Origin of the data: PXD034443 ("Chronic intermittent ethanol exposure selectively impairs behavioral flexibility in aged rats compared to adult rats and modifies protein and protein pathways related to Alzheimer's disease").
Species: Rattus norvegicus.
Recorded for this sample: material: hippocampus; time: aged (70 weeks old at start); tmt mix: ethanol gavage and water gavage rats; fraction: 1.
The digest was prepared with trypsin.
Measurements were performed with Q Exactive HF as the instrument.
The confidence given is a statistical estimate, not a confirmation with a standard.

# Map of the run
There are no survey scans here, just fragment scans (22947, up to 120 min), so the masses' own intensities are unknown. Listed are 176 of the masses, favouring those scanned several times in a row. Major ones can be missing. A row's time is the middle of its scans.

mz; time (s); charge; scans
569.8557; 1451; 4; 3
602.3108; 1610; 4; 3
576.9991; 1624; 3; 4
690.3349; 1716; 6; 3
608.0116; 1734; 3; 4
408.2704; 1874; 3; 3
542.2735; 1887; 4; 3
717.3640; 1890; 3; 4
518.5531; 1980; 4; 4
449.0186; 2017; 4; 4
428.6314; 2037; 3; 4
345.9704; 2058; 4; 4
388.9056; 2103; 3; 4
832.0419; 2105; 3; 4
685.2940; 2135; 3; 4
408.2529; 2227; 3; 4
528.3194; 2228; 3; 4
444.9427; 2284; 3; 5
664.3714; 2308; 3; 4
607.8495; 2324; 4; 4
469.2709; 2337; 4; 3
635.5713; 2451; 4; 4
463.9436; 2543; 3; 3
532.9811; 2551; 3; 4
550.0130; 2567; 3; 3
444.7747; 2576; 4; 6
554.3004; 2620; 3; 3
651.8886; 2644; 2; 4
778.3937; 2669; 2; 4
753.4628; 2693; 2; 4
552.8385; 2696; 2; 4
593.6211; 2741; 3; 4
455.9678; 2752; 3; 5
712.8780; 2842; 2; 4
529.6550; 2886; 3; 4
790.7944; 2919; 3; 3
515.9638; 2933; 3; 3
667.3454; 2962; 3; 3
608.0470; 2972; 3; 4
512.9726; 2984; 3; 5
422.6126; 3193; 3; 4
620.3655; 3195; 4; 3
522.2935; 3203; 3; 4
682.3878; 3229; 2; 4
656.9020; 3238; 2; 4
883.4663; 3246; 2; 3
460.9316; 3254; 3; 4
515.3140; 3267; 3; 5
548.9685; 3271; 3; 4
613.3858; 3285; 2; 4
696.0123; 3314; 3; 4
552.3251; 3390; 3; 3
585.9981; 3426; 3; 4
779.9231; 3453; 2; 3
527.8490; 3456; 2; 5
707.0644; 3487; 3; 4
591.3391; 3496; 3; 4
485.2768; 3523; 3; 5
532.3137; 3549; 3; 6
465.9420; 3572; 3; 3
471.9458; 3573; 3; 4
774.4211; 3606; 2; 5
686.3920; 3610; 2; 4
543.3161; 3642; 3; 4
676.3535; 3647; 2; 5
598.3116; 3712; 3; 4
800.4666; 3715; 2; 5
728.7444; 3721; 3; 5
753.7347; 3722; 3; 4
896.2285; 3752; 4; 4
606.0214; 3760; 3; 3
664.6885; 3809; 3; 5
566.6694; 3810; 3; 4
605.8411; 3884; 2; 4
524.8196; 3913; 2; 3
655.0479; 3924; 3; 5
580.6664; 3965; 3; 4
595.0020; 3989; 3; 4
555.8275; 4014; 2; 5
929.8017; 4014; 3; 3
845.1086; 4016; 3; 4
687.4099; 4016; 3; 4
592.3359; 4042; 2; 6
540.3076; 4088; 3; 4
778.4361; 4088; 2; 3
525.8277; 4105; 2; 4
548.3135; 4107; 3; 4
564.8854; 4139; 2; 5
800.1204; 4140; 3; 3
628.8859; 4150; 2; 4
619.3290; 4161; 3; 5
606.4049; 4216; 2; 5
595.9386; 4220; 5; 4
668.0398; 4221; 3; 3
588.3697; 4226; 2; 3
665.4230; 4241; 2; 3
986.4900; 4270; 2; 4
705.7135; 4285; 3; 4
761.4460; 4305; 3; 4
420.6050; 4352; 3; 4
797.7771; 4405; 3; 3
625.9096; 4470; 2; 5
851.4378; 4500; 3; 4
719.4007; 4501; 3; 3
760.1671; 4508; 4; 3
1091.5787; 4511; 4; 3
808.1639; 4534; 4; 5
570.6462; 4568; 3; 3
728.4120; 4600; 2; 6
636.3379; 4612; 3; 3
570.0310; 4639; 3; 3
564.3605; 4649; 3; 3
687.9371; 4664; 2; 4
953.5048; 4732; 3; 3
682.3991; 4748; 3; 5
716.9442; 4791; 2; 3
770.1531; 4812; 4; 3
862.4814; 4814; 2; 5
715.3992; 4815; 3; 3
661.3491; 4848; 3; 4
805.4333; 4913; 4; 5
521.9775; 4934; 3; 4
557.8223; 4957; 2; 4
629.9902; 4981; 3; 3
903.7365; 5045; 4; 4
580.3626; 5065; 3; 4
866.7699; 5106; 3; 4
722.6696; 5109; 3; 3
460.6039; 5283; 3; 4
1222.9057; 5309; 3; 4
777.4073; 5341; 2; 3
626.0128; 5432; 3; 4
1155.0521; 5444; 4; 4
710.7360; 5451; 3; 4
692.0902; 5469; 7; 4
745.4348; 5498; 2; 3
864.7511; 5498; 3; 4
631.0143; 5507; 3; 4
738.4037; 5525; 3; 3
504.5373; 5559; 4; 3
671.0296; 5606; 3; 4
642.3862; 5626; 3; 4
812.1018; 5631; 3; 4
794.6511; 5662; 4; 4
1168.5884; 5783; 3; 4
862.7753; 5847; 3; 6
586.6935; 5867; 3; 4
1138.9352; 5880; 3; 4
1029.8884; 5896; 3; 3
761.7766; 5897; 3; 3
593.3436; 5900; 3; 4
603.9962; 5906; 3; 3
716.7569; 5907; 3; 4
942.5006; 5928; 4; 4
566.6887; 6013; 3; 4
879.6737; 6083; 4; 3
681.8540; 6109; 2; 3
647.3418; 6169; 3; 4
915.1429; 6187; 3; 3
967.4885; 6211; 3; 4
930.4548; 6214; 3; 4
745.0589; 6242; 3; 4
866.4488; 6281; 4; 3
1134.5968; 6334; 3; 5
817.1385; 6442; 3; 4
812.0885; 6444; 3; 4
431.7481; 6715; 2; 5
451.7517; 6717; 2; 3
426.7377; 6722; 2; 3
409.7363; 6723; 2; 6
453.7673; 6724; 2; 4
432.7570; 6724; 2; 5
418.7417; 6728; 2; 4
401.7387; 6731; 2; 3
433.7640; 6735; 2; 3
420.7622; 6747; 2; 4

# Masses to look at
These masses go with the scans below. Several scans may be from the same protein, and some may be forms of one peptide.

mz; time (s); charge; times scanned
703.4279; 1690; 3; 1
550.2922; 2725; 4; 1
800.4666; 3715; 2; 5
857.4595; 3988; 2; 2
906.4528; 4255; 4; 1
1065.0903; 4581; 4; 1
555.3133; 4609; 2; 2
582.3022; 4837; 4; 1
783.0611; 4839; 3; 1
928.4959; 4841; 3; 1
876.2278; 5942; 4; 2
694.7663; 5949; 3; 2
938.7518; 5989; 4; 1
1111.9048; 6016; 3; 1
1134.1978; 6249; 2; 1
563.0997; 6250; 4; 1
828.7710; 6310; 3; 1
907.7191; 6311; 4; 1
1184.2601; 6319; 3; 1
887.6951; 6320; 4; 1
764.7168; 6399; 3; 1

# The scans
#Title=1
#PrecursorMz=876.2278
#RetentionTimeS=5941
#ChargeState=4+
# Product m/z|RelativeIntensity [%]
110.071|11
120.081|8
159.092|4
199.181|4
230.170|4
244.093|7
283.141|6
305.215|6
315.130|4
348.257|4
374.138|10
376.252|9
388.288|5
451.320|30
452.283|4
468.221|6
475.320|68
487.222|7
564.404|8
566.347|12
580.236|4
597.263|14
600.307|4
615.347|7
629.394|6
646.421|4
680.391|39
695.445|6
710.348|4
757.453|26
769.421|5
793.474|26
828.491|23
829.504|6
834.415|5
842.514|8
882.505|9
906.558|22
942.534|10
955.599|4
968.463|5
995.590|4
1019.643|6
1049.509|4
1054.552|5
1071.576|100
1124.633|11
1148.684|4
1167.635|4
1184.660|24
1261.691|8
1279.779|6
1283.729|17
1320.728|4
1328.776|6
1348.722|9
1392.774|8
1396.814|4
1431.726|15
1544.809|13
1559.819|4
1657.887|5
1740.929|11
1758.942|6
Ion assignments: 451.320 -> y(1), 566.347 -> y(2), 680.391 -> y(3), 793.474 -> y(4), 906.558 -> y(5), 1019.643 -> y(6), 1148.684 -> y(7), 1392.774 -> y(9), 376.252 -> b(1), 475.320 -> b(2), 629.394 -> b(4), 757.453 -> b(5), 828.491 -> b(6), 942.534 -> b(7), 1071.576 -> b(8), 1184.660 -> b(9), 1283.729 -> b(10), 1396.814 -> b(11), 1328.776 -> y(9)-CH4SO, 1054.552 -> b(8)-NH3, 1167.635 -> b(9)-NH3, 348.257 -> a(1), 244.093 -> int NE, 283.141 -> int PGQ, 315.130 -> int ANE, 374.138 -> int PM(ox)E, 468.221 -> int PGQAN, 487.222 -> int PM(ox)EI, 597.263 -> int PGQANE, 600.307 -> int PM(ox)EIL, 159.092 -> Imm-W, 305.215 -> tag ion
Match: (tmtpro)-AVPGQANELVLIEWGNNPM(ox)EILINDK(tmtpro) (prob. 0.85); or (tmtpro)-AVPGQANELVLIEWGNNP(ox)MEILINDK(tmtpro) (prob. 0.10)

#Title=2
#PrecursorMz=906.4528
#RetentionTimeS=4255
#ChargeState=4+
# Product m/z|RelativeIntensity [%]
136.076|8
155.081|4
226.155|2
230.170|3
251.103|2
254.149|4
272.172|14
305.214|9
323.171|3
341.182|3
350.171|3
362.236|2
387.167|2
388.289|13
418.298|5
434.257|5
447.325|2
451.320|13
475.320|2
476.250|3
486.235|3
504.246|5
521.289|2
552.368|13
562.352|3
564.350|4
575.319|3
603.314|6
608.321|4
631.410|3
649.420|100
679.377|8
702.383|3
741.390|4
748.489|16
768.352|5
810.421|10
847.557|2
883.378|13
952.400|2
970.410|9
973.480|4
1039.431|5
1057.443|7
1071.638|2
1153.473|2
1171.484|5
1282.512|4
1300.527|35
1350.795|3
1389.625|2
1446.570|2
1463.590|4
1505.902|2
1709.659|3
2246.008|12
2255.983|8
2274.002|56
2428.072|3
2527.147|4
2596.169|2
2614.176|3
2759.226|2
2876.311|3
Ion assignments: 451.320 -> y(1), 552.368 -> y(2), 649.420 -> y(3), 748.489 -> y(4), 847.557 -> y(5), 1350.795 -> y(10), 434.257 -> b(1), 521.289 -> b(2), 608.321 -> b(3), 768.352 -> b(4), 883.378 -> b(5), 970.410 -> b(6), 1057.443 -> b(7), 1171.484 -> b(8), 1300.527 -> b(9), 1463.590 -> b(10), 1709.659 -> b(12), 631.410 -> y(3)-H2O, 952.400 -> b(6)-H2O, 1039.431 -> b(7)-H2O, 1153.473 -> b(8)-H2O, 1282.512 -> b(9)-H2O, 1446.570 -> b(10)-NH3, 2255.983 -> b(14)-NH3, 2596.169 -> b(18)-NH3, 2759.226 -> b(19)-NH3, 155.081 -> int PG, 251.103 -> int SY, 254.149 -> int PGV, 341.182 -> int PGVS, 350.171 -> int VSY, 504.246 -> int PGVSY, 564.350 -> int MK(tmtpro), 603.314 -> int PGVSYV, 679.377 -> int DMK(tmtpro), 810.421 -> int MDMK(tmtpro), 136.076 -> Imm-Y, 305.214 -> tag ion
Match: (tmtpro)-ESSC(cam)DSSNEYMDMK(tmtpro)PGVSYVVPTK(tmtpro) (prob. 0.99)

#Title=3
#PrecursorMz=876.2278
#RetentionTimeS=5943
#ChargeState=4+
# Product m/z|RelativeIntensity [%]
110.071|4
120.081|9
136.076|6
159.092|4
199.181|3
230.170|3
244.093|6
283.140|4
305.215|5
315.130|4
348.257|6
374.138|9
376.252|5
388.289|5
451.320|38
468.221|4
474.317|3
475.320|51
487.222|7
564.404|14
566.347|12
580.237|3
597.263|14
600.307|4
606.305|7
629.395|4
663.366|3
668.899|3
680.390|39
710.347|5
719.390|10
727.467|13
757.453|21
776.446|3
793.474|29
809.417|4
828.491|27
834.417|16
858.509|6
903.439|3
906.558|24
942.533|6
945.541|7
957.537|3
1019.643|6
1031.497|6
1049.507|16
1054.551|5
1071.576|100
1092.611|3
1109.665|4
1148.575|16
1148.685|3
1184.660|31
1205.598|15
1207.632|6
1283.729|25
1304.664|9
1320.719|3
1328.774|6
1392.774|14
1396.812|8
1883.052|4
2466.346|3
Same precursor as scan 1 and at about the same time. Shared peaks include scan 1's y(1), y(2), y(3), y(4), y(5), y(6), y(7) and y(9).
Ion assignments: 451.320 -> y(1), 566.347 -> y(2), 680.390 -> y(3), 793.474 -> y(4), 906.558 -> y(5), 1019.643 -> y(6), 1148.685 -> y(7), 1392.774 -> y(9), 376.252 -> b(1), 475.320 -> b(2), 629.395 -> b(4), 757.453 -> b(5), 828.491 -> b(6), 942.533 -> b(7), 1071.576 -> b(8), 1184.660 -> b(9), 1283.729 -> b(10), 1396.812 -> b(11), 663.366 -> y(3)-NH3, 776.446 -> y(4)-NH3, 1328.774 -> y(9)-CH4SO, 1054.551 -> b(8)-NH3, 348.257 -> a(1), 244.093 -> int NE, 283.140 -> int PGQ, 315.130 -> int ANE, 374.138 -> int PM(ox)E, 468.221 -> int PGQAN, 487.222 -> int PM(ox)EI, 597.263 -> int PGQANE, 600.307 -> int PM(ox)EIL, 159.092 -> Imm-W, 305.215 -> tag ion
Match: (tmtpro)-AVPGQANELVLIEWGNNPM(ox)EILINDK(tmtpro) (prob. 0.80); or (tmtpro)-AVPGQANELVLIEWGNNP(ox)MEILINDK(tmtpro) (prob. 0.15)

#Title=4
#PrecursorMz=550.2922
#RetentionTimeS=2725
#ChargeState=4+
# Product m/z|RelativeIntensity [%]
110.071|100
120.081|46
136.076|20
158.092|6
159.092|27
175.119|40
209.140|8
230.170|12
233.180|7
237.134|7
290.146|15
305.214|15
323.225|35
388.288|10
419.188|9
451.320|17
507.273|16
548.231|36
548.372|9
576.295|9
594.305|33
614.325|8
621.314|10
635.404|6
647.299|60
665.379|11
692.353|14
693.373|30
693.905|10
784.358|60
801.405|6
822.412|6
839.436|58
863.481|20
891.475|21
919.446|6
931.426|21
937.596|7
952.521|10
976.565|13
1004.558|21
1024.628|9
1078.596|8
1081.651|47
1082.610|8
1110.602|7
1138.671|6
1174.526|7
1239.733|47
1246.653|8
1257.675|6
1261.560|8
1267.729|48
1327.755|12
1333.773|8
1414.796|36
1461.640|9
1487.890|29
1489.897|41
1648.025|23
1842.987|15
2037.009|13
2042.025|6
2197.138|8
Ion assignments: 175.119 -> y(1), 290.146 -> y(2), 419.188 -> y(3), 548.231 -> y(4), 647.299 -> y(5), 784.358 -> y(6), 931.426 -> y(7), 1174.526 -> y(9), 1261.560 -> y(10), 1461.640 -> y(12), 937.596 -> b(3), 1024.628 -> b(4), 1081.651 -> b(5), 1267.729 -> b(6), 1414.796 -> b(7), 158.092 -> y(1)-NH3, 1239.733 -> a(6), 209.140 -> int HV-CO, 237.134 -> int HV, 110.071 -> Imm-H, 120.081 -> Imm-F, 159.092 -> Imm-W, 305.214 -> tag ion
Match: (tmtpro)-K(tmtpro)AESGWFHVEEDR (prob. 0.99)

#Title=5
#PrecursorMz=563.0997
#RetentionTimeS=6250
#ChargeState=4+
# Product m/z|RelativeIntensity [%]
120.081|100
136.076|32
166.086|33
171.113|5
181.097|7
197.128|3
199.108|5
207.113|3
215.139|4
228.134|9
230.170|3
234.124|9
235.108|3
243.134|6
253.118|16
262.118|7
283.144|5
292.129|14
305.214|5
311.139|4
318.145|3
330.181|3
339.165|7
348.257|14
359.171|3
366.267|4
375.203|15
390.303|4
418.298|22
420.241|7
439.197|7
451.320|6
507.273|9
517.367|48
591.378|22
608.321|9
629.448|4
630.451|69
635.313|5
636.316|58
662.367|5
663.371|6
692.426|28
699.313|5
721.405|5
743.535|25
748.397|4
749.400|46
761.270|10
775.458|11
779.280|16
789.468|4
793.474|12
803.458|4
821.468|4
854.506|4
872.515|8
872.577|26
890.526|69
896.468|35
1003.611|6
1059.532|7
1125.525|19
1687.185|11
Ion assignments: 451.320 -> y(1), 591.378 -> y(3), 692.426 -> y(4), 793.474 -> y(5), 890.526 -> y(6), 1003.611 -> y(7), 418.298 -> b(1), 517.367 -> b(2), 630.451 -> b(3), 743.535 -> b(4), 872.577 -> b(5), 775.458 -> y(5)-H2O, 872.515 -> y(6)-H2O, 390.303 -> a(1), 171.113 -> int PT-CO, 181.097 -> int PT-H2O, 199.108 -> int PT, 215.139 -> int LE-CO, 228.134 -> int LN, 234.124 -> int NF-CO, 243.134 -> int LE, 262.118 -> int NF, 375.203 -> int LNF, 120.081 -> Imm-F, 305.214 -> tag ion
Match: (tmtpro)-LVLLELNFLPTTGT(-h2o)K(tmtpro) (prob. 0.85)

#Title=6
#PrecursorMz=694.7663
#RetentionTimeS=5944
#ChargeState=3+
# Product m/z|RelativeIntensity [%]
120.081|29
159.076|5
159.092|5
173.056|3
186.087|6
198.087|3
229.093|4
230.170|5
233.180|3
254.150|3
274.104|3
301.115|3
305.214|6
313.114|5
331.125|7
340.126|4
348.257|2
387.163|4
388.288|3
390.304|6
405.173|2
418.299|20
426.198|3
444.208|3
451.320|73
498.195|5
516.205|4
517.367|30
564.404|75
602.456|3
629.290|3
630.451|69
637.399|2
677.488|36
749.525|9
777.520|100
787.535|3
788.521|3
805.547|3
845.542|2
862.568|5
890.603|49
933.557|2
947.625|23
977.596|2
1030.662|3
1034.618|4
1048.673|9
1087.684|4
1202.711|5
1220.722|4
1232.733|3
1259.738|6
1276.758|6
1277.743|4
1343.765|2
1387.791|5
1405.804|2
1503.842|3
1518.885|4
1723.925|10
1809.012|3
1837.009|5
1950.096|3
Ion assignments: 451.320 -> y(1), 564.404 -> y(2), 677.488 -> y(3), 805.547 -> y(4), 862.568 -> y(5), 977.596 -> y(6), 1034.618 -> y(7), 418.299 -> b(1), 517.367 -> b(2), 630.451 -> b(3), 777.520 -> b(4), 890.603 -> b(5), 947.625 -> b(6), 1048.673 -> b(7), 1220.722 -> b(9), 1277.743 -> b(10), 1405.804 -> b(11), 1518.885 -> b(12), 787.535 -> y(4)-H2O, 788.521 -> y(4)-NH3, 845.542 -> y(5)-NH3, 1030.662 -> b(7)-H2O, 1087.684 -> b(8)-H2O, 1202.711 -> b(9)-H2O, 1259.738 -> b(10)-H2O, 1387.791 -> b(11)-H2O, 390.304 -> a(1), 602.456 -> a(3), 749.525 -> a(4), 159.076 -> int GT, 173.056 -> int GD, 186.087 -> int GQ, 274.104 -> int TGD, 301.115 -> int DGQ, 331.125 -> int GTGD, 120.081 -> Imm-F, 305.214 -> tag ion
Match: (tmtpro)-IVLFLGTGDGQLLK(tmtpro) (prob. 0.99)

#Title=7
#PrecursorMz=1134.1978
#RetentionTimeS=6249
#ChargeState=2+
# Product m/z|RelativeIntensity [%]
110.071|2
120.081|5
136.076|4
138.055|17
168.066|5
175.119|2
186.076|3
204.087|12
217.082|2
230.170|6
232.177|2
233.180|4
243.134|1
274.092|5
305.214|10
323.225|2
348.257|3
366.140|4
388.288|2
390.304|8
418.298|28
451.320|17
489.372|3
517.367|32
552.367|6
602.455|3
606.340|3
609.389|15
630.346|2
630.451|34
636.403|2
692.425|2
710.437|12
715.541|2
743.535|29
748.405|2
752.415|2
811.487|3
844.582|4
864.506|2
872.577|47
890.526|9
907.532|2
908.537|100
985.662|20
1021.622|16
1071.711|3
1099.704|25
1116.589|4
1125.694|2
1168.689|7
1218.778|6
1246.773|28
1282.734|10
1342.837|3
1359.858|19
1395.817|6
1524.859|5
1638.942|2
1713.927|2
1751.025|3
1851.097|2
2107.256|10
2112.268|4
Compared with scan 5, this peptide measures about 18.01 Da heavier. The peaks in common include scan 5's b(1), b(2), b(3), b(4), b(5) and y(1). Moved by the same mass: scan 5's y(3) to 609.389, y(4) to 710.437, y(5) to 811.487, y(6) to 908.537, y(7) to 1021.622.
Ion assignments: 451.320 -> y(1), 552.367 -> y(2), 609.389 -> y(3), 710.437 -> y(4), 811.487 -> y(5), 908.537 -> y(6), 1021.622 -> y(7), 1168.689 -> y(8), 1282.734 -> y(9), 1395.817 -> y(10), 1524.859 -> y(11), 1751.025 -> y(13), 418.298 -> b(1), 517.367 -> b(2), 630.451 -> b(3), 743.535 -> b(4), 872.577 -> b(5), 985.662 -> b(6), 1099.704 -> b(7), 1246.773 -> b(8), 1359.858 -> b(9), 692.425 -> y(4)-H2O, 890.526 -> y(6)-H2O, 1342.837 -> b(9)-NH3, 390.304 -> a(1), 489.372 -> a(2), 602.455 -> a(3), 715.541 -> a(4), 844.582 -> a(5), 1071.711 -> a(7), 1218.778 -> a(8), 243.134 -> int LE, 120.081 -> Imm-F, 305.214 -> tag ion
Match: (tmtpro)-LVLLELNFLPTTGTK(tmtpro) (prob. 0.99)

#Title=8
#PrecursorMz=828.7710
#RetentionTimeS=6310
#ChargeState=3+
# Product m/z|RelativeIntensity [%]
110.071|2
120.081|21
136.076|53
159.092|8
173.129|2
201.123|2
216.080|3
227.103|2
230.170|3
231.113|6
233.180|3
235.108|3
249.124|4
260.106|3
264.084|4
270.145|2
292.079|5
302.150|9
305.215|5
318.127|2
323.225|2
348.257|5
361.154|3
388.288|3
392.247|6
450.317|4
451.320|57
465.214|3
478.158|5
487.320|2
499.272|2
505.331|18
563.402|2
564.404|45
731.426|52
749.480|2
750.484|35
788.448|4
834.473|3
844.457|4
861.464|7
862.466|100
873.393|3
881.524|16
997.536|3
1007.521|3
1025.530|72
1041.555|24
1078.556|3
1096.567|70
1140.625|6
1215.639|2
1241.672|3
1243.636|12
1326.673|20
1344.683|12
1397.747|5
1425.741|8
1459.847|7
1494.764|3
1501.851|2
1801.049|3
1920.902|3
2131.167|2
Ion assignments: 451.320 -> y(1), 564.404 -> y(2), 750.484 -> y(3), 881.524 -> y(4), 1041.555 -> y(5), 1140.625 -> y(6), 1241.672 -> y(7), 392.247 -> b(1), 505.331 -> b(2), 731.426 -> b(4), 862.466 -> b(5), 1025.530 -> b(6), 1096.567 -> b(7), 1243.636 -> b(8), 1344.683 -> b(9), 1920.902 -> b(13), 487.320 -> b(2)-H2O, 844.457 -> b(5)-H2O, 1007.521 -> b(6)-H2O, 1078.556 -> b(7)-H2O, 1326.673 -> b(9)-H2O, 1425.741 -> b(10)-H2O, 834.473 -> a(5), 997.536 -> a(6), 1215.639 -> a(8), 173.129 -> int TV-CO, 201.123 -> int TV, 227.103 -> int PE, 231.113 -> int FT-H2O, 235.108 -> int YA, 249.124 -> int FT, 260.106 -> int VC(cam), 264.084 -> int C(cam)M-CO, 292.079 -> int C(cam)M, 318.127 -> int MW, 361.154 -> int TVC(cam), 478.158 -> int C(cam)MW, 120.081 -> Imm-F, 136.076 -> Imm-Y, 159.092 -> Imm-W, 305.215 -> tag ion
Match: (tmtpro)-SLPEMYAFTVC(cam)MWLK(tmtpro) (prob. 0.99)

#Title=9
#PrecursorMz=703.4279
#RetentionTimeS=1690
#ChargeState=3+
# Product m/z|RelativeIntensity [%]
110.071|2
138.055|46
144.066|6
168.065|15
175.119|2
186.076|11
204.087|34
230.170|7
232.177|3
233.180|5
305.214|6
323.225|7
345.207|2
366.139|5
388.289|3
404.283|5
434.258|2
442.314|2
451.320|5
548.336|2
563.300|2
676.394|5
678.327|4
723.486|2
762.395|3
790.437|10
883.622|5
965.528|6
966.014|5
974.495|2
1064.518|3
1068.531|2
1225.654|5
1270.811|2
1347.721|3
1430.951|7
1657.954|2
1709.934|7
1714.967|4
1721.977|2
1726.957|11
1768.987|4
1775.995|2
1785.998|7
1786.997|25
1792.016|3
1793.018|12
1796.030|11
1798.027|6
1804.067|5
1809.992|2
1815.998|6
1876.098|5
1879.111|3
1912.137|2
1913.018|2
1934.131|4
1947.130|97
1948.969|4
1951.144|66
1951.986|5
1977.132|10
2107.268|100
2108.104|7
Ion assignments: 451.320 -> y(1), 883.622 -> y(2), 442.314 -> y(2)++, 1430.951 -> y(4), 434.258 -> b(1), 563.300 -> b(2), 678.327 -> b(3), 1225.654 -> b(5), 1657.954 -> b(6), 305.214 -> tag ion
Match: (tmtpro)-EEDK(tmtpro)DK(tmtpro)K(tmtpro) (prob. 0.90)

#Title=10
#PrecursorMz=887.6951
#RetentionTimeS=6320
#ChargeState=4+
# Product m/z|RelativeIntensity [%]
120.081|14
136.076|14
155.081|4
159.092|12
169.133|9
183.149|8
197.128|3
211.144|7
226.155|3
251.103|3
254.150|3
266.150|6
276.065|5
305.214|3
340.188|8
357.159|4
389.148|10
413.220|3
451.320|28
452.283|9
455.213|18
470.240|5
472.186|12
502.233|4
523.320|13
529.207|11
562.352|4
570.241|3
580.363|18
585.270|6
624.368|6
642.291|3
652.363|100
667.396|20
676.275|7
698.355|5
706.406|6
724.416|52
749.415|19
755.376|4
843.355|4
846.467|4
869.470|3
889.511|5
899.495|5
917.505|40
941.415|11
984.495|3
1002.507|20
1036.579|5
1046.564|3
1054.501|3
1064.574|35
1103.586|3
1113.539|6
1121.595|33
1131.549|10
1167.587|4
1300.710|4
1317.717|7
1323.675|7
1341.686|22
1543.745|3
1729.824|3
Ion assignments: 451.320 -> y(1), 580.363 -> y(2), 667.396 -> y(3), 724.416 -> y(4), 1002.507 -> y(6), 1131.549 -> y(7), 1341.686 -> y(9), 1543.745 -> y(11), 1729.824 -> y(12), 452.283 -> b(1), 523.320 -> b(2), 652.363 -> b(3), 749.415 -> b(4), 846.467 -> b(5), 917.505 -> b(6), 1064.574 -> b(7), 1121.595 -> b(8), 1317.717 -> b(10), 562.352 -> y(2)-H2O, 706.406 -> y(4)-H2O, 869.470 -> y(5)-H2O, 984.495 -> y(6)-H2O, 1113.539 -> y(7)-H2O, 1323.675 -> y(9)-H2O, 899.495 -> b(6)-H2O, 1046.564 -> b(7)-H2O, 1103.586 -> b(8)-H2O, 624.368 -> a(3), 889.511 -> a(6), 1036.579 -> a(7), 155.081 -> int GP, 169.133 -> int PV-CO, 183.149 -> int PL-CO, 197.128 -> int PV, 211.144 -> int PL, 254.150 -> int GPV, 266.150 -> int PPA, 276.065 -> int C(cam)D, 340.188 -> int PLE, 357.159 -> int PVC(cam), 389.148 -> int C(cam)DL, 413.220 -> int PPAF, 455.213 -> int DPLE, 470.240 -> int PPAFG, 472.186 -> int PVC(cam)D, 502.233 -> int C(cam)DLL, 585.270 -> int PVC(cam)DL, 698.355 -> int PVC(cam)DLL, 120.081 -> Imm-F, 136.076 -> Imm-Y, 159.092 -> Imm-W, 305.214 -> tag ion
Match: (tmtpro)-FAEPPAFGPVC(cam)DLLWSDPLEDYGSEK(tmtpro) (prob. 0.99)

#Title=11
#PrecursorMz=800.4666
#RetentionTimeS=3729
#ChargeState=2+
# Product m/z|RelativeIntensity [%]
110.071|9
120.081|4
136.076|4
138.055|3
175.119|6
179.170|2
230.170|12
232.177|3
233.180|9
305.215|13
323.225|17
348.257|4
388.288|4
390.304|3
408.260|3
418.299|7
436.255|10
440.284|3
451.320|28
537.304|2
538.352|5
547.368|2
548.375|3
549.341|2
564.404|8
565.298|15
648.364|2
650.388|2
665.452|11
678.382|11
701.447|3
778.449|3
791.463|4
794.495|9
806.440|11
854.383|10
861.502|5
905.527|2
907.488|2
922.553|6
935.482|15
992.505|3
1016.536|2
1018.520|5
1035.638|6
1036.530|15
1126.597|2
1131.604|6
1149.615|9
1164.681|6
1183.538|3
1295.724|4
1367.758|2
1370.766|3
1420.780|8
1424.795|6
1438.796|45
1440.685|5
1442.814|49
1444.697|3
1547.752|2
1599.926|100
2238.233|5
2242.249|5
Ion assignments: 451.320 -> y(1), 564.404 -> y(2), 665.452 -> y(3), 794.495 -> y(4), 922.553 -> y(5), 1035.638 -> y(6), 1164.681 -> y(7), 436.255 -> b(1), 565.298 -> b(2), 678.382 -> b(3), 806.440 -> b(4), 935.482 -> b(5), 1036.530 -> b(6), 1149.615 -> b(7), 905.527 -> y(5)-NH3, 1018.520 -> b(6)-H2O, 1131.604 -> b(7)-H2O, 408.260 -> a(1), 537.304 -> a(2), 650.388 -> a(3), 778.449 -> a(4), 907.488 -> a(5), 791.463 -> precursor-H2O++, 1599.926 -> precursor, 305.215 -> tag ion
Match: (tmtpro)-MELQETIK(tmtpro) (prob. 0.99)

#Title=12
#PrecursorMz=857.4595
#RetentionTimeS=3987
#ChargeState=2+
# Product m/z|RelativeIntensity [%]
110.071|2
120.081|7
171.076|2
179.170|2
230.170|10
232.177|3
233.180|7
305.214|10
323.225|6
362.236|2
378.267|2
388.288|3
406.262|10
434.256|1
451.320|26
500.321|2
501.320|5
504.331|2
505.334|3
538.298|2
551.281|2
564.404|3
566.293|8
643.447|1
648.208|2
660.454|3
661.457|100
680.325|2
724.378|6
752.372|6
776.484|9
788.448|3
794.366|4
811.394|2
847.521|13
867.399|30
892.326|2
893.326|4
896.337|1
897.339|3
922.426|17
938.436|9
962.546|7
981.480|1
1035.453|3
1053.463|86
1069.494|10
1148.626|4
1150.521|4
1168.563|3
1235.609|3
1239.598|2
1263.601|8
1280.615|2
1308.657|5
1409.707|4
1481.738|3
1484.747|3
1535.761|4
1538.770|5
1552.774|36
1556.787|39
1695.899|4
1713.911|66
Ion assignments: 451.320 -> y(1), 564.404 -> y(2), 661.457 -> y(3), 776.484 -> y(4), 847.521 -> y(5), 962.546 -> y(6), 1148.626 -> y(7), 1308.657 -> y(8), 406.262 -> b(1), 566.293 -> b(2), 752.372 -> b(3), 867.399 -> b(4), 938.436 -> b(5), 1053.463 -> b(6), 1150.521 -> b(7), 1263.601 -> b(8), 643.447 -> y(3)-H2O, 1035.453 -> b(6)-H2O, 378.267 -> a(1), 538.298 -> a(2), 724.378 -> a(3), 1235.609 -> a(8), 1713.911 -> precursor, 305.214 -> tag ion
Match: (tmtpro)-TC(cam)WDADPLK(tmtpro) (prob. 0.99)

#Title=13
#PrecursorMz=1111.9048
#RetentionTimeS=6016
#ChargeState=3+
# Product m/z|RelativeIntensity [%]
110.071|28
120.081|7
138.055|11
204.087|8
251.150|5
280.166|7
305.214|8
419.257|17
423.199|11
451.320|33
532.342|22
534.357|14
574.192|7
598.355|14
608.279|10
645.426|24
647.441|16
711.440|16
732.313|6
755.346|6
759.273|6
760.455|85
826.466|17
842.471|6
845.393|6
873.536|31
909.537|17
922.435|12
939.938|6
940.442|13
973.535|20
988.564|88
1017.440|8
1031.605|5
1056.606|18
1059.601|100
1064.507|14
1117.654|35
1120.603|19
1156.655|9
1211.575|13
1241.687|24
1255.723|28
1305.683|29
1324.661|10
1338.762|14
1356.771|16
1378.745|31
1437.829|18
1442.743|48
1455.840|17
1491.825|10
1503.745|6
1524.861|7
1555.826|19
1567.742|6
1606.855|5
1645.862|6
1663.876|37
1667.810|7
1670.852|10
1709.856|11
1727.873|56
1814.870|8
Ion assignments: 451.320 -> y(1), 598.355 -> y(2), 711.440 -> y(3), 826.466 -> y(4), 973.535 -> y(5), 1120.603 -> y(6), 1305.683 -> y(8), 1442.743 -> y(9), 1555.826 -> y(10), 1670.852 -> y(11), 1727.873 -> y(12), 939.938 -> y(13)++, 419.257 -> b(1), 532.342 -> b(2), 645.426 -> b(3), 760.455 -> b(4), 873.536 -> b(5), 988.564 -> b(6), 1059.601 -> b(7), 1156.655 -> b(8), 1255.723 -> b(9), 1356.771 -> b(10), 1455.840 -> b(11), 534.357 -> y(2)-CH4SO, 647.441 -> y(3)-CH4SO, 909.537 -> y(5)-CH4SO, 1056.606 -> y(6)-CH4SO, 1241.687 -> y(8)-CH4SO, 1378.745 -> y(9)-CH4SO, 1491.825 -> y(10)-CH4SO, 1606.855 -> y(11)-CH4SO, 1663.876 -> y(12)-CH4SO, 1709.856 -> y(12)-H2O, 1814.870 -> y(13)-CH4SO, 1338.762 -> b(10)-H2O, 1437.829 -> b(11)-H2O, 1031.605 -> a(7), 251.150 -> int IH, 423.199 -> int GDIH, 110.071 -> Imm-H, 120.081 -> Imm-F, 305.214 -> tag ion, 940.442 -> y(13)++ M+1
Match: (tmtpro)-NLLDIDAPVTVC(triox)GDIHGQFFDLM(ox)K(tmtpro) (prob. 0.90)

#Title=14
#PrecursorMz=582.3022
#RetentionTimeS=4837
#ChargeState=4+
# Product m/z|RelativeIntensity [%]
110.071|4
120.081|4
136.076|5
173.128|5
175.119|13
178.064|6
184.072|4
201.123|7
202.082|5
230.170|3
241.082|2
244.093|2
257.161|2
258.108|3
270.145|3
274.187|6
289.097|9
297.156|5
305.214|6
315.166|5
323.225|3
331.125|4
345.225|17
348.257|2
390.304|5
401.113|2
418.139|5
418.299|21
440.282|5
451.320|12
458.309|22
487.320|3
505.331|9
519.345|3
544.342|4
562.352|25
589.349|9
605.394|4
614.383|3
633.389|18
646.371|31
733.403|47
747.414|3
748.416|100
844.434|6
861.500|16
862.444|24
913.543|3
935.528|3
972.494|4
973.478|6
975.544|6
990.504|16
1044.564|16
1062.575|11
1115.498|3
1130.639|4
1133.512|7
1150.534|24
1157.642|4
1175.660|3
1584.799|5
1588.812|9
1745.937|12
Ion assignments: 175.119 -> y(1), 274.187 -> y(2), 345.225 -> y(3), 458.309 -> y(4), 589.349 -> y(5), 646.371 -> y(6), 733.403 -> y(7), 862.444 -> y(8), 990.504 -> y(9), 1150.534 -> y(10), 418.299 -> b(1), 505.331 -> b(2), 562.352 -> b(3), 633.389 -> b(4), 748.416 -> b(5), 861.500 -> b(6), 975.544 -> b(7), 1062.575 -> b(8), 1175.660 -> b(9), 257.161 -> y(2)-NH3, 844.434 -> y(8)-H2O, 972.494 -> y(9)-H2O, 973.478 -> y(9)-NH3, 1133.512 -> y(10)-NH3, 487.320 -> b(2)-H2O, 544.342 -> b(3)-H2O, 1044.564 -> b(8)-H2O, 1157.642 -> b(9)-H2O, 390.304 -> a(1), 605.394 -> a(4), 173.128 -> int SI-CO, 184.072 -> int NS-H2O, 201.123 -> int SI, 202.082 -> int NS, 244.093 -> int GAD, 258.108 -> int QE, 289.097 -> int C(cam)Q, 297.156 -> int INS-H2O, 315.166 -> int INS, 331.125 -> int SGAD, 418.139 -> int C(cam)QE, 305.214 -> tag ion
Match: (tmtpro)-ISGADINSIC(cam)QESGMLAVR isolated at M+1 (prob. 0.99)

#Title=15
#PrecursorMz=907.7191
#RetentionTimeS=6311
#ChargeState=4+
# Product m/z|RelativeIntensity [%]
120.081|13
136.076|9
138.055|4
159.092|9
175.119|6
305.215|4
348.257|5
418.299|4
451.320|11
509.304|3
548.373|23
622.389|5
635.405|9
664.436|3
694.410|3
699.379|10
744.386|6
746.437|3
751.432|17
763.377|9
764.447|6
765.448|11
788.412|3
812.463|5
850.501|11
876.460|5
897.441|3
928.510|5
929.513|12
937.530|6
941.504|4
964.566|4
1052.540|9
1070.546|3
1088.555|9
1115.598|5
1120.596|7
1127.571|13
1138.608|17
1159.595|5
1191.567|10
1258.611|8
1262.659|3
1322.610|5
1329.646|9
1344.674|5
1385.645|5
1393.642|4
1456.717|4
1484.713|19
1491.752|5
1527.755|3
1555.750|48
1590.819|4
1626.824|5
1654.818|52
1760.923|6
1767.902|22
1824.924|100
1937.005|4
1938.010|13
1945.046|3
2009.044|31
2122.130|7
Ion assignments: 175.119 -> y(1), 763.377 -> y(7), 876.460 -> y(8), 1191.567 -> y(11), 1322.610 -> y(12), 1393.642 -> y(13), 788.412 -> b(5), 1385.645 -> b(11), 1484.713 -> b(12), 1555.750 -> b(13), 1654.818 -> b(14), 1767.902 -> b(15), 1824.924 -> b(16), 1938.010 -> b(17), 2009.044 -> b(18), 2122.130 -> b(19), 699.379 -> y(7)-CH4SO, 812.463 -> y(8)-CH4SO, 941.504 -> y(9)-CH4SO, 1070.546 -> y(10)-CH4SO, 1127.571 -> y(11)-CH4SO, 1258.611 -> y(12)-CH4SO, 1329.646 -> y(13)-CH4SO, 1491.752 -> b(13)-CH4SO, 1590.819 -> b(14)-CH4SO, 1760.923 -> b(16)-CH4SO, 1945.046 -> b(18)-CH4SO, 1456.717 -> a(12), 1527.755 -> a(13), 1626.824 -> a(14), 305.215 -> tag ion
Match: (tmtpro)-EAPADM(ox)GAHQGVAVLGIALIAMGEEIGAEM(ox)ALR (prob. 0.99)

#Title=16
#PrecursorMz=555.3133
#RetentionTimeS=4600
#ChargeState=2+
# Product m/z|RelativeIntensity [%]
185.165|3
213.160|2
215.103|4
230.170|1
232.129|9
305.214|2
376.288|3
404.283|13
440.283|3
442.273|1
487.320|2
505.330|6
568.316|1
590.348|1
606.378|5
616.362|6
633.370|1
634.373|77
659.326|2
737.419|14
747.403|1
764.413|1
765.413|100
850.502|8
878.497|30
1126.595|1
Ion assignments: 232.129 -> y(2), 404.283 -> b(1), 505.330 -> b(2), 634.373 -> b(3), 765.413 -> b(4), 878.497 -> b(5), 215.103 -> y(2)-NH3, 487.320 -> b(2)-H2O, 616.362 -> b(3)-H2O, 747.403 -> b(4)-H2O, 376.288 -> a(1), 606.378 -> a(3), 737.419 -> a(4), 850.502 -> a(5), 185.165 -> int LV-CO, 213.160 -> int LV, 305.214 -> tag ion
Match: (tmtpro)-VTEMLVN (prob. 0.98)

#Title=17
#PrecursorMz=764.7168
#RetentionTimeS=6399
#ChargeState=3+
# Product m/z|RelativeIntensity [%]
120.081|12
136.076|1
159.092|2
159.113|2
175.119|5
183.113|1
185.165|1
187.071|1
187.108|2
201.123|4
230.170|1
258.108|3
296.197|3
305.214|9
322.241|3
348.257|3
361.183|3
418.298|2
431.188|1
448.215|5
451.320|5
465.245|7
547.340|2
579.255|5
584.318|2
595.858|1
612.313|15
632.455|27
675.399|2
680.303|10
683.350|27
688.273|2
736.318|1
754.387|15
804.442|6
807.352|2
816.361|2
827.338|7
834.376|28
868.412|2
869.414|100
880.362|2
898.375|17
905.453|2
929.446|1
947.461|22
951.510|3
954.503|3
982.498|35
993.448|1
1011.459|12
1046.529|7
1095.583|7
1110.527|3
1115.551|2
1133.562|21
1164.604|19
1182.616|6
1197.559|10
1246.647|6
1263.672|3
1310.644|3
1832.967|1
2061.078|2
Ion assignments: 175.119 -> y(1), 361.183 -> y(3), 448.215 -> y(4), 579.255 -> y(5), 680.303 -> y(6), 827.338 -> y(7), 898.375 -> y(8), 1011.459 -> y(9), 1110.527 -> y(10), 1197.559 -> y(11), 1310.644 -> y(12), 465.245 -> b(1), 612.313 -> b(2), 683.350 -> b(3), 754.387 -> b(4), 869.414 -> b(5), 982.498 -> b(6), 1095.583 -> b(7), 1182.616 -> b(8), 431.188 -> y(4)-NH3, 834.376 -> y(8)-CH4SO, 880.362 -> y(8)-H2O, 947.461 -> y(9)-CH4SO, 993.448 -> y(9)-H2O, 1046.529 -> y(10)-CH4SO, 1133.562 -> y(11)-CH4SO, 1246.647 -> y(12)-CH4SO, 905.453 -> y(17)-H2O++, 1164.604 -> b(8)-H2O, 1263.672 -> b(9)-H2O, 584.318 -> a(2), 954.503 -> a(6), 159.113 -> int SV-CO, 183.113 -> int IS-H2O, 187.071 -> int AD, 187.108 -> int SV, 201.123 -> int IS, 258.108 -> int AAD, 120.081 -> Imm-F, 305.214 -> tag ion
Match: (tmtpro)-C(cam)FAADIISVLAM(ox)TMSGER (prob. 0.99)

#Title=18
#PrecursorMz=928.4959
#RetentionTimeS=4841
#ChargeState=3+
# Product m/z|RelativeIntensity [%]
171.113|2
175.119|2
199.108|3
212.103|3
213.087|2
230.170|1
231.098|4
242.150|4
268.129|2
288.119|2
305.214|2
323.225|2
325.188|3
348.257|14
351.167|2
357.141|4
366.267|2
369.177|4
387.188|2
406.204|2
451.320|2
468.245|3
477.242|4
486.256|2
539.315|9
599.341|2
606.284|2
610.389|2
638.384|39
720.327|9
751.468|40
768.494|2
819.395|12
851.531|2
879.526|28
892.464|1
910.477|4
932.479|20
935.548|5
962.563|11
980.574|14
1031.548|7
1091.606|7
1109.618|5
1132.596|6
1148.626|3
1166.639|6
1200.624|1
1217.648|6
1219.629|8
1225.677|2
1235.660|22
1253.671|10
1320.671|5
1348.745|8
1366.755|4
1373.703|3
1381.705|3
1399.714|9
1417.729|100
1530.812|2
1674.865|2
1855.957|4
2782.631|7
Ion assignments: 175.119 -> y(1), 406.204 -> y(4), 477.242 -> y(5), 606.284 -> y(6), 720.327 -> y(7), 819.395 -> y(8), 932.479 -> y(9), 1031.548 -> y(10), 1132.596 -> y(11), 1219.629 -> y(12), 1320.671 -> y(13), 1417.729 -> y(14), 1530.812 -> y(15), 1674.865 -> y(17), 539.315 -> b(2), 638.384 -> b(3), 751.468 -> b(4), 879.526 -> b(5), 980.574 -> b(6), 1109.618 -> b(7), 1166.639 -> b(8), 1253.671 -> b(9), 1366.755 -> b(10), 1399.714 -> y(14)-H2O, 962.563 -> b(6)-H2O, 1091.606 -> b(7)-H2O, 1148.626 -> b(8)-H2O, 1235.660 -> b(9)-H2O, 1348.745 -> b(10)-H2O, 610.389 -> a(3), 851.531 -> a(5), 1225.677 -> a(9), 171.113 -> int AV, 199.108 -> int PT, 213.087 -> int TE-H2O, 231.098 -> int TE, 242.150 -> int LQ, 288.119 -> int TEG, 387.188 -> int EGSI, 486.256 -> int PTSTV, 599.341 -> int PTSTVI, 305.214 -> tag ion
Match: (tmtpro)-YAVLQTEGSIPTSTVIVNEASGSR (prob. 0.99)

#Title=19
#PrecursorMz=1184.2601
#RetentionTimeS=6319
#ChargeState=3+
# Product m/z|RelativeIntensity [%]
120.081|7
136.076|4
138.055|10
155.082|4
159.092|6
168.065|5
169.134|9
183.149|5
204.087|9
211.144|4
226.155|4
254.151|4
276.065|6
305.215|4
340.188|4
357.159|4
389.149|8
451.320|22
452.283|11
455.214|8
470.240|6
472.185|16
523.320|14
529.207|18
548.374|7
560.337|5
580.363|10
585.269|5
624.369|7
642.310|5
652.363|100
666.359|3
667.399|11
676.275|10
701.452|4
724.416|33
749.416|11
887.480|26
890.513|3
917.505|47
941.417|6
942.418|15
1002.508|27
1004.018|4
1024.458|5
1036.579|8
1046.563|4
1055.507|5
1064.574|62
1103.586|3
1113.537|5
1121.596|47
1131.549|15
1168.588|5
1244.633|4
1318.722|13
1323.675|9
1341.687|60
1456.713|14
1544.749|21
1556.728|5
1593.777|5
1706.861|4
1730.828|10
Ion assignments: 451.320 -> y(1), 580.363 -> y(2), 667.399 -> y(3), 724.416 -> y(4), 887.480 -> y(5), 1002.508 -> y(6), 1131.549 -> y(7), 1244.633 -> y(8), 1341.687 -> y(9), 1456.713 -> y(10), 452.283 -> b(1), 523.320 -> b(2), 652.363 -> b(3), 749.416 -> b(4), 917.505 -> b(6), 1064.574 -> b(7), 1121.596 -> b(8), 1113.537 -> y(7)-H2O, 1323.675 -> y(9)-H2O, 1046.563 -> b(7)-H2O, 1103.586 -> b(8)-H2O, 624.369 -> a(3), 1036.579 -> a(7), 155.082 -> int GP, 183.149 -> int PL-CO, 211.144 -> int PL, 254.151 -> int GPV, 276.065 -> int C(cam)D, 340.188 -> int PLE, 357.159 -> int PVC(cam), 389.149 -> int C(cam)DL, 455.214 -> int DPLE, 470.240 -> int PPAFG, 472.185 -> int PVC(cam)D, 585.269 -> int PVC(cam)DL, 120.081 -> Imm-F, 136.076 -> Imm-Y, 159.092 -> Imm-W, 305.215 -> tag ion
Match: (tmtpro)-FAEPPAFGPVC(cam)DLLWSDPLEDYGSEK(tmtpro) isolated at M+3 (prob. 0.99)

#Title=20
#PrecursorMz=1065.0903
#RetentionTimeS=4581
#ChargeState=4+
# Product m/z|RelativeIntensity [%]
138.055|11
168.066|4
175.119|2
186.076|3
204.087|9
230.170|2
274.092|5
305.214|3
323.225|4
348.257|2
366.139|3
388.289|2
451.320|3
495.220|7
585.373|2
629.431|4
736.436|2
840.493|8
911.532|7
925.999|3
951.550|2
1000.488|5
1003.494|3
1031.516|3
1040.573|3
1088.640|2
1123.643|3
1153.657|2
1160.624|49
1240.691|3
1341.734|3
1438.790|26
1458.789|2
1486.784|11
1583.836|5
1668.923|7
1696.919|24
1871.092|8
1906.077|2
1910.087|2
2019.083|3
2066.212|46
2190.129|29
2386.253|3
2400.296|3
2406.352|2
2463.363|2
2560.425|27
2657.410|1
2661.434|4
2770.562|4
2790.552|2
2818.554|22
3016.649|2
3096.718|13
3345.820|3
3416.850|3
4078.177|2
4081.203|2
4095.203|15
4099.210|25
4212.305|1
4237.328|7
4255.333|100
Ion assignments: 175.119 -> y(1), 585.373 -> y(5), 840.493 -> y(8), 911.532 -> y(9), 1040.573 -> y(10), 1153.657 -> y(11), 1240.691 -> y(12), 1341.734 -> y(13), 1438.790 -> y(14), 1871.092 -> y(15), 1160.624 -> b(8), 1486.784 -> b(12), 1583.836 -> b(13), 1696.919 -> b(14), 925.999 -> b(16)++, 2019.083 -> b(18), 1458.789 -> a(12), 1668.923 -> a(14), 495.220 -> int PGPAGD, 629.431 -> int PVK(tmtpro), 305.214 -> tag ion
Match: (tmtpro)-ETSGRPLDPTGAPLPGPAGDPVK(tmtpro)PTSLEAPSAPLLSR (prob. 0.90)

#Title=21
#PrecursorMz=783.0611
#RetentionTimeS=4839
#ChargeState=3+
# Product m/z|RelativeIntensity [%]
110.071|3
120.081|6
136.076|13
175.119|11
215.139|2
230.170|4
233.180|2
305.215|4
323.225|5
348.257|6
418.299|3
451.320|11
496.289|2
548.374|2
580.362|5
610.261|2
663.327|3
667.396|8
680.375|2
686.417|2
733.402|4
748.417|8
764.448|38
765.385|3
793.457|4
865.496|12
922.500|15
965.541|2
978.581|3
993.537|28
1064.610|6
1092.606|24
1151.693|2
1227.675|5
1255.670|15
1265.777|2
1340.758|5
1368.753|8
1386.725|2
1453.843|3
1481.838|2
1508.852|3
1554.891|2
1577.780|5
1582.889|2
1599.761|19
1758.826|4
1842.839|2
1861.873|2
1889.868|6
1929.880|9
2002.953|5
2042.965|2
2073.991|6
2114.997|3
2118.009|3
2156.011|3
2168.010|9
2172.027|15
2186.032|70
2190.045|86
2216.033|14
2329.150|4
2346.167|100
Ion assignments: 175.119 -> y(1), 733.402 -> y(7), 1599.761 -> y(14), 1842.839 -> y(17), 1929.880 -> y(18), 418.299 -> b(1), 748.417 -> b(5), 1758.826 -> b(14), 1889.868 -> b(15), 2002.953 -> b(16), 2073.991 -> b(17), 1861.873 -> a(15), 305.215 -> tag ion
Match: (tmtpro)-ISGADINSIC(cam)QESGMLAVR with a sodium ion in place of a proton (+21.982 Da); the site is not settled (prob. 0.40)

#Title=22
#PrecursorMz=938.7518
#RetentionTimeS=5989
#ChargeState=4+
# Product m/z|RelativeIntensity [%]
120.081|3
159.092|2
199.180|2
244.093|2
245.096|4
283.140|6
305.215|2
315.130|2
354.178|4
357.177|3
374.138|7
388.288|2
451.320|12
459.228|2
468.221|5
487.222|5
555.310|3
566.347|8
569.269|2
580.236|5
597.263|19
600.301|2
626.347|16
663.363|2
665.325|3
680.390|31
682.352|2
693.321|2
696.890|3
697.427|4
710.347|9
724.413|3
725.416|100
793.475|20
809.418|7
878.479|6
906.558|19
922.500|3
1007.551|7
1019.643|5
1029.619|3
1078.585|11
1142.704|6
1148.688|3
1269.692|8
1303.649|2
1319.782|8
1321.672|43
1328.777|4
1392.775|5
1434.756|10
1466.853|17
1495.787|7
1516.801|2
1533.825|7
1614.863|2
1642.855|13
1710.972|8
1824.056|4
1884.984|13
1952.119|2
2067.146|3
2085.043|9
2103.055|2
Relative to scan 1, the neutral mass is about 250.10 Da heavier. Recurring here: scan 1's y(1), y(2), y(3), y(4), y(5), y(6), y(7) and y(9). Shifted by that mass: scan 1's b(1) to 626.347 (b(3) here), b(2) to 725.416 (b(4) here), b(5) to 1007.551 (b(7) here), b(6) to 1078.585 (b(8) here), b(8) to 1321.672 (b(10) here).
Ion assignments: 451.320 -> y(1), 566.347 -> y(2), 680.390 -> y(3), 793.475 -> y(4), 906.558 -> y(5), 1019.643 -> y(6), 1148.688 -> y(7), 1392.775 -> y(9), 696.890 -> y(9)++, 555.310 -> b(2), 626.347 -> b(3), 725.416 -> b(4), 1007.551 -> b(7), 1078.585 -> b(8), 1321.672 -> b(10), 1434.756 -> b(11), 1533.825 -> b(12), 663.363 -> y(3)-NH3, 1328.777 -> y(9)-CH4SO, 1516.801 -> b(12)-NH3, 244.093 -> int NE, 245.096 -> int PM(ox), 283.140 -> int PGQ, 315.130 -> int ANE, 354.178 -> int PGQA, 357.177 -> int NEL, 374.138 -> int PM(ox)E, 468.221 -> int PGQAN, 487.222 -> int PM(ox)EI, 597.263 -> int PGQANE, 159.092 -> Imm-W, 305.215 -> tag ion
Match: (tmtpro)-SYAVPGQANELVLIEWGNNPM(ox)EILINDK(tmtpro) (prob. 0.85); or (tmtpro)-SYAVPGQANELVLIEWGNNP(ox)MEILINDK(tmtpro) (prob. 0.15)

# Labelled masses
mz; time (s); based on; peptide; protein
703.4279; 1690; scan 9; (tmtpro)-EEDK(tmtpro)DK(tmtpro)K(tmtpro); Psmd2
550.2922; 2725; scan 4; (tmtpro)-K(tmtpro)AESGWFHVEEDR; Htatsf1
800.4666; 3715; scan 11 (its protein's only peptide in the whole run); (tmtpro)-MELQETIK(tmtpro); Ndufa6 (rests on one peptide)
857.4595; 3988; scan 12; (tmtpro)-TC(cam)WDADPLK(tmtpro); Kit
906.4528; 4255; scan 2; (tmtpro)-ESSC(cam)DSSNEYMDMK(tmtpro)PGVSYVVPTK(tmtpro); Kit
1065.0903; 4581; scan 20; (tmtpro)-ETSGRPLDPTGAPLPGPAGDPVK(tmtpro)PTSLEAPSAPLLSR; Pnpla6
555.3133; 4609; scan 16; (tmtpro)-VTEMLVN; Ppp3ca (or a close relative)
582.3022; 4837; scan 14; (tmtpro)-ISGADINSIC(cam)QESGMLAVR isolated at M+1; Psmc4
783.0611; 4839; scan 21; (tmtpro)-ISGADINSIC(cam)QESGMLAVR + a sodium ion in place of a proton (+21.982 Da) (site open) (only a guess); Psmc4, if the peptide is right
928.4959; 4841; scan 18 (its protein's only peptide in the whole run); (tmtpro)-YAVLQTEGSIPTSTVIVNEASGSR; Khk (or a close relative) (rests on one peptide)
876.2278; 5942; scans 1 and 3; (tmtpro)-AVPGQANELVLIEWGNNPM(ox)EILINDK(tmtpro) (site uncertain); Nptx1
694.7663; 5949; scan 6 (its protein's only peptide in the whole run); (tmtpro)-IVLFLGTGDGQLLK(tmtpro); Plxnc1 (rests on one peptide)
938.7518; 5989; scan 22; (tmtpro)-SYAVPGQANELVLIEWGNNPM(ox)EILINDK(tmtpro) (site uncertain); Nptx1
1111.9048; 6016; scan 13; (tmtpro)-NLLDIDAPVTVC(triox)GDIHGQFFDLM(ox)K(tmtpro); Ppp3ca
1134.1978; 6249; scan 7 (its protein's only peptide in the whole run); (tmtpro)-LVLLELNFLPTTGTK(tmtpro); Psmd8 (rests on one peptide)
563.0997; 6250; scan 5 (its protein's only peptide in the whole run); (tmtpro)-LVLLELNFLPTTGT(-h2o)K(tmtpro); Psmd8 (rests on one peptide)
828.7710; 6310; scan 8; (tmtpro)-SLPEMYAFTVC(cam)MWLK(tmtpro); Nptx1
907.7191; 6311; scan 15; (tmtpro)-EAPADM(ox)GAHQGVAVLGIALIAMGEEIGAEM(ox)ALR; Psmd2
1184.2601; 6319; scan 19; (tmtpro)-FAEPPAFGPVC(cam)DLLWSDPLEDYGSEK(tmtpro) isolated at M+3; a variant or close relative of Ppp3ca
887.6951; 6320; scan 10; (tmtpro)-FAEPPAFGPVC(cam)DLLWSDPLEDYGSEK(tmtpro); a variant or close relative of Ppp3ca
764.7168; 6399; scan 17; (tmtpro)-C(cam)FAADIISVLAM(ox)TMSGER; Psmd2

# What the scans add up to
- Scans 1, 3, 8 and 22: 3 peptides of Neuronal pentraxin-1 (Nptx1, P47971). These scans cover residues 246-260 and 272-299 of its 432 residues.
- Scans 2 and 12: 2 peptides of Mast/stem cell growth factor receptor (Kit, Q63116). These scans cover residues 713-736 and 906-914 of its 978 residues.
- Scans 9, 15 and 17: 3 peptides of 26S proteasome non-ATPase regulatory subunit 2 (Psmd2, Q4FZT9). These scans cover residues 120-137, 626-632 and 641-673 of its 908 residues.
- Scans 10, 13, 16 and 19: 3 peptides of Protein phosphatase 3 catalytic subunit alpha (Ppp3ca, P63329) or of its close relatives.